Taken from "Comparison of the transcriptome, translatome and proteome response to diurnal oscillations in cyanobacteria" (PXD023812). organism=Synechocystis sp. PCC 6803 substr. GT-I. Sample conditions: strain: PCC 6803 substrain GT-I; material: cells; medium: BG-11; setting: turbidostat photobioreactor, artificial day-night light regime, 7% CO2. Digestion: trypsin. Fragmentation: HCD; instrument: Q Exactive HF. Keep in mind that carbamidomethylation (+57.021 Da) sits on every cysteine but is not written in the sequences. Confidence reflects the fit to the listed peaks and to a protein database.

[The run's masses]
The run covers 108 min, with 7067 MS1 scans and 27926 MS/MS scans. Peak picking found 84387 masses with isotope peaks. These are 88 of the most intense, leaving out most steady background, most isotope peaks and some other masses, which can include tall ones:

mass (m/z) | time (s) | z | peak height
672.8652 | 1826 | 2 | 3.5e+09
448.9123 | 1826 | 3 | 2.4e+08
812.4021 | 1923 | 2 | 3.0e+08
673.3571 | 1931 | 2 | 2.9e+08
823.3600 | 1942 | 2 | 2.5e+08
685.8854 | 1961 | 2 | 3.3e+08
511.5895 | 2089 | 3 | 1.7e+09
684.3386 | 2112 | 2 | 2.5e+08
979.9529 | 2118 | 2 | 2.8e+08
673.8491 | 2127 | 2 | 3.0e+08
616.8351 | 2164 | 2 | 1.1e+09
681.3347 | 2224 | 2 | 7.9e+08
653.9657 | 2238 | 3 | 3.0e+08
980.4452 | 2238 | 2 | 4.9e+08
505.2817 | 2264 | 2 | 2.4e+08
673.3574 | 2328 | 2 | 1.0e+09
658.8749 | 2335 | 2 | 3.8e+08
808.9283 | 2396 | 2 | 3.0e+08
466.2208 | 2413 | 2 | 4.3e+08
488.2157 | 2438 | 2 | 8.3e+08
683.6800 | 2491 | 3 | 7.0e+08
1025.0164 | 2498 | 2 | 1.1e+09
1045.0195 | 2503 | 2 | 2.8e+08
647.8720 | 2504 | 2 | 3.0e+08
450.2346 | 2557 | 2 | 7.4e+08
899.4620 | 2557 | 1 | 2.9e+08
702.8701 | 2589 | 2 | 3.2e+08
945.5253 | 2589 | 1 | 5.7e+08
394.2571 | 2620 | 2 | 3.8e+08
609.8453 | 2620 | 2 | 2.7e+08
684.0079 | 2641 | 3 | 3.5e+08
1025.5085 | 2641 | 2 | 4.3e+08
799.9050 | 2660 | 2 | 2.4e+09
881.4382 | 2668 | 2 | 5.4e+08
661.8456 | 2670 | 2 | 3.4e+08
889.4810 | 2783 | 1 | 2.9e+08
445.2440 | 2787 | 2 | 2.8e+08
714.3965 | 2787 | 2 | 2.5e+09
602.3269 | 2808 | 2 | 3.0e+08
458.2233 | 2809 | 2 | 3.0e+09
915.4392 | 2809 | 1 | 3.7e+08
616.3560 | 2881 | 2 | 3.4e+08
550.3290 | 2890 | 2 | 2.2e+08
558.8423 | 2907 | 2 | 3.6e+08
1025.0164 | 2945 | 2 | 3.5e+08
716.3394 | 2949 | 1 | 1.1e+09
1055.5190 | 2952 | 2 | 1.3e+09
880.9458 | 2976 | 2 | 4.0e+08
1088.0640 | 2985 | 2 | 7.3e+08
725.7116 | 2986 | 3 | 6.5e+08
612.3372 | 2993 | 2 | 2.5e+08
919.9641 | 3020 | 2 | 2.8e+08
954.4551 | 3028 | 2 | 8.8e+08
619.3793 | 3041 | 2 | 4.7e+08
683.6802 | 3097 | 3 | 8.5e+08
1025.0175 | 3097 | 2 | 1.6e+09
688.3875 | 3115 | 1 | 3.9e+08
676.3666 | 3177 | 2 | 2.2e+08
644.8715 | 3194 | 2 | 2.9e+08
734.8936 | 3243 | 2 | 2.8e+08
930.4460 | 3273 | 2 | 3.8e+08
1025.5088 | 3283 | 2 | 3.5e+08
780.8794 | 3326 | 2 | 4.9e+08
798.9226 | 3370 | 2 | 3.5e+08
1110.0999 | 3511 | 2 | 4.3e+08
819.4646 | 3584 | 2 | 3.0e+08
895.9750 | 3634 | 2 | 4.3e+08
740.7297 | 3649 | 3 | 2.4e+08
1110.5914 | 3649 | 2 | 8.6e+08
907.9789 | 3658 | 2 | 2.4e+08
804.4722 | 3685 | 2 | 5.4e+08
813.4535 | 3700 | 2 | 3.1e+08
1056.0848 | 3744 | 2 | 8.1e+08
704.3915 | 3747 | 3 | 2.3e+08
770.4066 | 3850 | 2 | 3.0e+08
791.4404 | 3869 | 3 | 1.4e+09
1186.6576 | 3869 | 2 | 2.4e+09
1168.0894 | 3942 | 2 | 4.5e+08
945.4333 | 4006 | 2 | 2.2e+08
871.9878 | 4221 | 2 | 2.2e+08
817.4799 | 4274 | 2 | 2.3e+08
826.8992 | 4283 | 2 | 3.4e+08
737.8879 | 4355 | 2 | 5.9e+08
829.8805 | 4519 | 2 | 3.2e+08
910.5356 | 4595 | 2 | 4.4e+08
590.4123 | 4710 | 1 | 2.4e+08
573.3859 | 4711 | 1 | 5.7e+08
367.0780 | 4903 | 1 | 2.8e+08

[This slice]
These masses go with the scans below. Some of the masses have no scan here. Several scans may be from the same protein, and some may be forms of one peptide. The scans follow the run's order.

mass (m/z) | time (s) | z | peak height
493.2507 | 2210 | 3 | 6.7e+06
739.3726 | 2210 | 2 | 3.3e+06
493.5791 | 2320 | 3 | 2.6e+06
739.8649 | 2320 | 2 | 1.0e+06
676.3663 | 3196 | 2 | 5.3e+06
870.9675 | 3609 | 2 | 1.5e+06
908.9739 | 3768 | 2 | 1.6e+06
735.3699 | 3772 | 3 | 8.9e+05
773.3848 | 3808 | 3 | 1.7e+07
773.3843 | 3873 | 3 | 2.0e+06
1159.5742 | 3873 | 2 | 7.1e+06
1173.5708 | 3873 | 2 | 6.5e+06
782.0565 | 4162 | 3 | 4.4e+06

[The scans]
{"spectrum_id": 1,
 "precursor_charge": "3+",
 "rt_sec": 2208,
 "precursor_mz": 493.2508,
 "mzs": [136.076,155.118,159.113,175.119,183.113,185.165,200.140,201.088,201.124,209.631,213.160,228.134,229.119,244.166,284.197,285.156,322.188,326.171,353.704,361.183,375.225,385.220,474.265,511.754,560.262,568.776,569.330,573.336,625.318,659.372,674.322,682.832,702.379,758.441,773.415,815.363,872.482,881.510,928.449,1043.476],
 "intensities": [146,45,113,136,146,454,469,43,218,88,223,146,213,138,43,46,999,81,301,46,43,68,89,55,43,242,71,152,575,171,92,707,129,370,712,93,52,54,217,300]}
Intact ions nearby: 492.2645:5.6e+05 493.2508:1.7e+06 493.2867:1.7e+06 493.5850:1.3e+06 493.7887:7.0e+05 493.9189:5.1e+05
Peaks accounted for: y1 at 175.119; int LN-CO at 200.140; a2 at 201.124; int LN at 228.134; b2 at 229.119; y2 at 322.188; y5^2 at 353.704; int DIR at 385.220; y8^2 at 511.754; y9-NH3^2 at 560.262; y9^2 at 568.776; y10^2 at 625.318; y11-NH3^2 at 674.322; y11^2 at 682.832
Candidate: IDLNNSDIRDFR [near certain, 99%]

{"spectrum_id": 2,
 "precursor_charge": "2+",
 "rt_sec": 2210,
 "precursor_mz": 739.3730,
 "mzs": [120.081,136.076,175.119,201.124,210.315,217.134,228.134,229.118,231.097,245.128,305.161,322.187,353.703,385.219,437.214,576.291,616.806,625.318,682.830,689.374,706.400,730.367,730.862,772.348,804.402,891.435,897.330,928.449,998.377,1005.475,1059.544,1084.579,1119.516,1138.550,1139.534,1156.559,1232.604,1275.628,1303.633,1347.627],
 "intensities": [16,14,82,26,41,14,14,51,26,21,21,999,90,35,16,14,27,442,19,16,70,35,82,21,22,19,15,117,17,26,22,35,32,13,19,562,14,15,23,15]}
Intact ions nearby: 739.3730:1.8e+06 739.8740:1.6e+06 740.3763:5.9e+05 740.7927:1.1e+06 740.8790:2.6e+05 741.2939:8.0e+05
The same neutral mass as scan 1, at another charge and at about the same time. The peaks in common include scan 1's b2, y1, y2, y10^2 and y11^2.
Peaks accounted for: imm. F at 120.081; y1 at 175.119; a2 at 201.124; int LN at 228.134; b2 at 229.118; y2-NH3 at 305.161; y2 at 322.187; int DIR at 385.219; y3 at 437.214; y4-NH3 at 576.291; y10-NH3^2 at 616.806; y10^2 at 625.318; y11^2 at 682.830; y5-NH3 at 689.374; y5 at 706.400; p-H2O^2 at 730.367; p-NH3^2 at 730.862; b7 at 772.348; y6-NH3 at 804.402; y7-NH3 at 891.435; y8-NH3 at 1005.475; y9-NH3 at 1119.516; b10-H2O at 1138.550; b10-NH3 at 1139.534; b10 at 1156.559; y10-NH3 at 1232.604; a11 at 1275.628; b11 at 1303.633; y11-NH3 at 1347.627
Candidate: IDLNNSDIRDFR [near certain, 98%]

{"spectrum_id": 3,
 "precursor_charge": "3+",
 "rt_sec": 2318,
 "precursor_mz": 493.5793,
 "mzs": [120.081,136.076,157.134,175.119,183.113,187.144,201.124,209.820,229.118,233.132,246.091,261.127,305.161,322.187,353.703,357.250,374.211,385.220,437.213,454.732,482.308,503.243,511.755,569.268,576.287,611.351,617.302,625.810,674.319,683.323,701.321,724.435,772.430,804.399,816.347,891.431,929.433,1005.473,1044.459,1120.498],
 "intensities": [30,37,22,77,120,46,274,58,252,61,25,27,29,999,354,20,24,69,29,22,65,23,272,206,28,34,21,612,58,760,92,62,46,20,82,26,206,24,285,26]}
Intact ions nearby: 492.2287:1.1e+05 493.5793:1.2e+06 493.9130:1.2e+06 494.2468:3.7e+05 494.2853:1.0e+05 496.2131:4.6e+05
Relative to scan 2, the neutral mass is about 0.98 Da heavier. Shared peaks include that scan's b2, y1, y2 and y3. Shifted by that mass, divided by the ion's charge: that scan's y10^2 to 625.810, y11^2 to 683.323.
Peaks accounted for: imm. F at 120.081; y1 at 175.119; a2 at 201.124; b2 at 229.118; y2-NH3 at 305.161; y2 at 322.187; y5^2 at 353.703; int DIR at 385.220; y3 at 437.213; y7^2 at 454.732; y8-NH3^2 at 503.243; y8^2 at 511.755; y9^2 at 569.268; y4-NH3 at 576.287; y10-NH3^2 at 617.302; y10^2 at 625.810; y11-H2O^2 at 674.319; y11^2 at 683.323; y6-NH3 at 804.399; y7-NH3 at 891.431; y8-NH3 at 1005.473; y9-NH3 at 1120.498
Candidate: IDLN(deam)NSDIRDFR [near certain, 98%]

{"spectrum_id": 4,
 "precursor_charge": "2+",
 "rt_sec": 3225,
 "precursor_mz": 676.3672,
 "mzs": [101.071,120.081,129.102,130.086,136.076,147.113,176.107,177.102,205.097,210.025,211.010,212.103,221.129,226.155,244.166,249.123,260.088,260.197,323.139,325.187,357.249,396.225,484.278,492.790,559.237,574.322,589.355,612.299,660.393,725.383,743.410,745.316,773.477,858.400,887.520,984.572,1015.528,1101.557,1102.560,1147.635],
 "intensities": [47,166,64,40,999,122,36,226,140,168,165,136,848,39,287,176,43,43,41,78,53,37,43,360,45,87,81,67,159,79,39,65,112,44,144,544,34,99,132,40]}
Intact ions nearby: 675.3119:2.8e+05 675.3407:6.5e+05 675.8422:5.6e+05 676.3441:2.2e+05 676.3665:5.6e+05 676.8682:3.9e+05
Peaks accounted for: imm. F at 120.081; y1-H2O at 129.102; y1-NH3 at 130.086; imm. Y at 136.076; y1 at 147.113; a2 at 177.102; b2 at 205.097; int PN at 212.103; y2 at 260.197; int PNL at 325.187; int PNLA at 396.225; y9-NH3^2 at 484.278; y9^2 at 492.790; y10^2 at 574.322; y5 at 589.355; int PNLASE at 612.299; y6 at 660.393; y7 at 773.477; y8 at 887.520; y9 at 984.572; y10 at 1147.635
Candidate: GFYPNLASEIIK [near certain, 99%]

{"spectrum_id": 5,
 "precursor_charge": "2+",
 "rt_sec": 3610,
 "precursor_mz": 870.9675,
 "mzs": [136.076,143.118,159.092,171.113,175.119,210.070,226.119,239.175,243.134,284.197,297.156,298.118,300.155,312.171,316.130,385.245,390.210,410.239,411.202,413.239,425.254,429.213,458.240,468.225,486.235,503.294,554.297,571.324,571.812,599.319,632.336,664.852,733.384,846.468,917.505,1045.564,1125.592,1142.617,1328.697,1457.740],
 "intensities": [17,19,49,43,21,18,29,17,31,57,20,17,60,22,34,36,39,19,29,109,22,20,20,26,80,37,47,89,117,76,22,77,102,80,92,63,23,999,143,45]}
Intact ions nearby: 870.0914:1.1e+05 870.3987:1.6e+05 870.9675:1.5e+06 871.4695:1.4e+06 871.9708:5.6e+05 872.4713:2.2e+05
Peaks accounted for: a2 at 143.118; imm. W at 159.092; b2 at 171.113; y1 at 175.119; int PQ at 226.119; int IE at 243.134; b3 at 284.197; int PQA at 297.156; int EW-H2O at 298.118; int GIE at 300.155; int EW at 316.130; a4 at 385.245; y3 at 390.210; int PQAI at 410.239; int IEW-H2O at 411.202; b4 at 413.239; int IEW at 429.213; int GIEW at 486.235; y4 at 503.294; a5 at 571.324; y10^2 at 571.812; b5 at 599.319; y5 at 632.336; y11^2 at 664.852; y6 at 733.384; y7 at 846.468; y8 at 917.505; y9 at 1045.564; y10-NH3 at 1125.592; y10 at 1142.617; y11 at 1328.697; y12 at 1457.740
Candidate: LGIEWPQAITELSQR [near certain, 99%]

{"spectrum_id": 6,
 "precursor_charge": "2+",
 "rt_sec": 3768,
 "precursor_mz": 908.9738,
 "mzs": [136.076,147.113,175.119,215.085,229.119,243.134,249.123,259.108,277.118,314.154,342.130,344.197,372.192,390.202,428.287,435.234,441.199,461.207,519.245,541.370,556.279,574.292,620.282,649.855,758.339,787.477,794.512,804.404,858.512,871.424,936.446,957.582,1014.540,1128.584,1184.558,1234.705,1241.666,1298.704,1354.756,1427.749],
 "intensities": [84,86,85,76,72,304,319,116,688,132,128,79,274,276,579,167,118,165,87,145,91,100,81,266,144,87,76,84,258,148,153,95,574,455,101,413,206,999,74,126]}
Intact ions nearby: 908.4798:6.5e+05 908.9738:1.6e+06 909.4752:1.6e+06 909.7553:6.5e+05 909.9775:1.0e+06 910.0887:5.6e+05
Peaks accounted for: y1 at 147.113; int EV at 229.119; int LE at 243.134; a2 at 249.123; b2-H2O at 259.108; b2 at 277.118; int EPD at 342.130; b3-H2O at 372.192; b3 at 390.202; y4 at 428.287; int PDEV at 441.199; b4 at 519.245; y5 at 541.370; y12^2 at 649.855; y7 at 787.477; y8-CH4SO at 794.512; y8 at 858.512; y9 at 957.582; y12-CH4SO at 1234.705; y12 at 1298.704; y13 at 1427.749
Candidate: EFLEPDEVAM(ox)VLPALK [near certain, 99%]

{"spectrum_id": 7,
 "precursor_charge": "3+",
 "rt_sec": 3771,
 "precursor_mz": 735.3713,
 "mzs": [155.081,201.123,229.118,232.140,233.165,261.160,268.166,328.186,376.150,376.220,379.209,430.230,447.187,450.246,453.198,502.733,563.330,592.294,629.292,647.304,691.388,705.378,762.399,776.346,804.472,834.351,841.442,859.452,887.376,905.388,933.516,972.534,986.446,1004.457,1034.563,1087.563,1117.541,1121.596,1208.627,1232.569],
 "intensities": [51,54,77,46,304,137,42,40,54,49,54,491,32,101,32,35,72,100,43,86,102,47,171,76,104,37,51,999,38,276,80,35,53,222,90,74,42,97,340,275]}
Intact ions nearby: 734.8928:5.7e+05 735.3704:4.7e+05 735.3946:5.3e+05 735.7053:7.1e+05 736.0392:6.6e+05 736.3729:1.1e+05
Peaks accounted for: int PG at 155.081; int TV at 201.123; int VE at 229.118; int IPG at 268.166; int VLD at 328.186; int PYD at 376.150; y3 at 376.220; y8^2 at 430.230; b4 at 447.187; y5 at 592.294; b6-H2O at 629.292; b6 at 647.304; y6 at 705.378; y7 at 762.399; b7 at 776.346; y8-H2O at 841.442; y8 at 859.452; b8-H2O at 887.376; b8 at 905.388; y9 at 972.534; b9-H2O at 986.446; b9 at 1004.457; y10 at 1087.563; b10 at 1117.541; b11 at 1232.569
Candidate: APYDTVEEVLDIPGLSETQK [near certain, 98%]

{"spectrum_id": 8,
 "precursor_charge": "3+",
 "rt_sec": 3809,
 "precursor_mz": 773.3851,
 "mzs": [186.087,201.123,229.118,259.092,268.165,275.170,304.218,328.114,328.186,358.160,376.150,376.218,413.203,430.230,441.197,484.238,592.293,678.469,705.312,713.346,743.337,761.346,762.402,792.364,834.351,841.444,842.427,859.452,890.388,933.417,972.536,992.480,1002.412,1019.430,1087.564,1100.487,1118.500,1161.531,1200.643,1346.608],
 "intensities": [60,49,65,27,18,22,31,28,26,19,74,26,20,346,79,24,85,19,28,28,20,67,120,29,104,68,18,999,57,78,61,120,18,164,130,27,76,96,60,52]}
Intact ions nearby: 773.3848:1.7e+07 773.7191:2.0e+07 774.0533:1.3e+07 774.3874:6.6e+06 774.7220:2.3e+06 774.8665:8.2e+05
Relative to scan 7, this peptide measures about 114.04 Da heavier. The peaks in common include scan 7's y3, y5, y7, y8, y8^2, y9 and y10. Moved by the same mass: scan 7's b6 to 761.346 (b7 here), b7 to 890.388 (b8 here), b8 to 1019.430 (b9 here), b9 to 1118.500 (b10 here), b11 to 1346.608 (b12 here).
Peaks accounted for: b2 at 186.087; int TV at 201.123; int VE at 229.118; int EE at 259.092; int IPG at 268.165; y2 at 275.170; int VLD at 328.186; int VEE at 358.160; int PYD at 376.150; y3 at 376.218; y8^2 at 430.230; int PGLSE at 484.238; y5 at 592.293; int PYDTVE at 705.312; b7-H2O at 743.337; b7 at 761.346; y7 at 762.402; y8-H2O at 841.444; y8-NH3 at 842.427; y8 at 859.452; b8 at 890.388; y9 at 972.536; b9-NH3 at 1002.412; b9 at 1019.430; y10 at 1087.564; b10-H2O at 1100.487; b10 at 1118.500; y11 at 1200.643; b12 at 1346.608
Candidate: NAPYDTVEEVLDIPGLSETQK [near certain, 99%]

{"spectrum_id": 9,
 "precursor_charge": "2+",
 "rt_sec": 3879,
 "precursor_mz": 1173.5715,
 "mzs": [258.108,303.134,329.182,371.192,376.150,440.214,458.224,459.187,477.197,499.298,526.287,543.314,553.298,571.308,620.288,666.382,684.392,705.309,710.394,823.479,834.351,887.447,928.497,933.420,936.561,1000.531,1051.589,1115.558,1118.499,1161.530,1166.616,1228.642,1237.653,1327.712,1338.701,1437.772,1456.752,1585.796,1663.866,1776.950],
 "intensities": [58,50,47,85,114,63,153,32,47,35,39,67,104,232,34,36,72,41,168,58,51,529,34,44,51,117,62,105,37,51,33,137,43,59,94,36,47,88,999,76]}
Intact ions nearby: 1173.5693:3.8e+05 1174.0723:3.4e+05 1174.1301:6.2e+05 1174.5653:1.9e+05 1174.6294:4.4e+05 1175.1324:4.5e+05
Peaks accounted for: int PYD at 376.150; int PYDT at 477.197; y5 at 620.288; int PYDTVE at 705.309; y8 at 887.447; y9 at 1000.531; y10 at 1115.558; b10 at 1118.499; y11 at 1228.642; y12 at 1327.712; y13 at 1456.752; y14 at 1585.796
Candidate: NAPYDTVEEVLDIPGLS(fo)ETQK [long shot, 20%]; else NAPYDTVEEVLDIPGLSET(fo)QK [long shot, 15%]; else none of these [likely, 65%]
Same sequence; the site is what is uncertain.

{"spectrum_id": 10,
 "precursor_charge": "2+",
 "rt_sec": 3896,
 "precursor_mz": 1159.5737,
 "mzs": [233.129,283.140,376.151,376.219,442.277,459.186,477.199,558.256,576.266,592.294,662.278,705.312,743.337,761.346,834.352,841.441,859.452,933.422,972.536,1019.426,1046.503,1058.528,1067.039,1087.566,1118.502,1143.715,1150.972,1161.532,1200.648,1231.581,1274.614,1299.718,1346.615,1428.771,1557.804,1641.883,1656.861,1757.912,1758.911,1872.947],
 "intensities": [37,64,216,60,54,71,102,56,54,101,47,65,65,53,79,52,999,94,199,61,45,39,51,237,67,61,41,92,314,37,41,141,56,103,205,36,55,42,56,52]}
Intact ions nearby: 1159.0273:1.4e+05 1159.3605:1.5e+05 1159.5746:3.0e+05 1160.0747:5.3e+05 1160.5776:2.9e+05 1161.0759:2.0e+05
Same neutral mass as scan 8, in a different charge state. Shared peaks include that scan's b10, b12, y3, y5, y8, y9, y10 and y11.
Peaks accounted for: b3 at 283.140; int PYD at 376.151; y3 at 376.219; int PYDT at 477.199; int PYDTV at 576.266; y5 at 592.294; b6 at 662.278; int PYDTVE at 705.312; b7-H2O at 743.337; b7 at 761.346; y8-H2O at 841.441; y8 at 859.452; y9 at 972.536; b9 at 1019.426; y19-NH3^2 at 1058.528; y19^2 at 1067.039; y10 at 1087.566; b10 at 1118.502; y11 at 1200.648; b11 at 1231.581; y12 at 1299.718; b12 at 1346.615; y13 at 1428.771; y14 at 1557.804; y15 at 1656.861; y16 at 1757.912; y16 isotope at 1758.911; y17 at 1872.947
Candidate: NAPYDTVEEVLDIPGLSETQK [near certain, 99%]

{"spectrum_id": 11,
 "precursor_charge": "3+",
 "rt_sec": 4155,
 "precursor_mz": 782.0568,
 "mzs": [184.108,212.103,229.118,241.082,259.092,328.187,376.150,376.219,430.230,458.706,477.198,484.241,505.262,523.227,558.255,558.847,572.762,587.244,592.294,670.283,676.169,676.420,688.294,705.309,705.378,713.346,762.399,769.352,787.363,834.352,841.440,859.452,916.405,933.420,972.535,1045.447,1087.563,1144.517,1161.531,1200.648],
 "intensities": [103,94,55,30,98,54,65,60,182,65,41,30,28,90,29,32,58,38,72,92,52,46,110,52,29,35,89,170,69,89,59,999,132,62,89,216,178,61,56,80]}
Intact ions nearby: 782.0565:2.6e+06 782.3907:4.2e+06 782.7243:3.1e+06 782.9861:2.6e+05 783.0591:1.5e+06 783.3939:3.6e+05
Relative to scan 8, the neutral mass is about 26.02 Da heavier. Shared peaks include that scan's y3, y5, y7, y8, y8^2, y9, y10 and y11. Shifted by that mass: scan 8's b2 to 212.103, b7 to 787.363, b8 to 916.405, b9 to 1045.447, b10 to 1144.517.
Peaks accounted for: a2 at 184.108; b2 at 212.103; int VE at 229.118; int EE-H2O at 241.082; int EE at 259.092; int VLD at 328.187; int PYD at 376.150; y3 at 376.219; y8^2 at 430.230; int PYDT at 477.198; int PGLSE at 484.241; y4 at 505.262; b5 at 587.244; y5 at 592.294; b6-H2O at 670.283; b6 at 688.294; int PYDTVE at 705.309; y6 at 705.378; y7 at 762.399; b7-H2O at 769.352; b7 at 787.363; y8-H2O at 841.440; y8 at 859.452; b8 at 916.405; y9 at 972.535; b9 at 1045.447; y10 at 1087.563; b10 at 1144.517; y11 at 1200.648
Candidate: (+26)-NAPYDTVEEVLDIPGLSETQK [very likely, 85%]; else none of these [long shot, 15%]

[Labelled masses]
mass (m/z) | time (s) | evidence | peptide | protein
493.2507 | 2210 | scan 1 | IDLNNSDIRDFR | psbU
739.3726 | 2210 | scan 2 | IDLNNSDIRDFR | psbU
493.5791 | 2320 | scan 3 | IDLN(deam)NSDIRDFR | psbU
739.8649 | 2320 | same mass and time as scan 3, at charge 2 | IDLN(deam)NSDIRDFR | psbU
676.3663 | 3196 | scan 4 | GFYPNLASEIIK | psbU
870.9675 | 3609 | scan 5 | LGIEWPQAITELSQR | rfbC
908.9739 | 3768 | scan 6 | EFLEPDEVAM(ox)VLPALK | Slr0149 protein (P74448)
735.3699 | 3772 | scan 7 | APYDTVEEVLDIPGLSETQK | psbU
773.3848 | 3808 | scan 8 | NAPYDTVEEVLDIPGLSETQK | psbU
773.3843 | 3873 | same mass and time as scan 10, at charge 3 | NAPYDTVEEVLDIPGLSETQK | psbU
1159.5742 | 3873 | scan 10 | NAPYDTVEEVLDIPGLSETQK | psbU
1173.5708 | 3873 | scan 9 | NAPYDTVEEVLDIPGLS(fo)ETQK (only a guess) | psbU, if the peptide is right
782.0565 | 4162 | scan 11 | (+26)-NAPYDTVEEVLDIPGLSETQK | psbU

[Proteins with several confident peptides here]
- Scans 1, 2, 3, 4, 7, 8, 10 and 11: 4 peptides of Photosystem II extrinsic protein U (psbU, Q55332). These scans cover residues 53-64 and 68-100 of its 131 residues. Scan 9 may belong here too.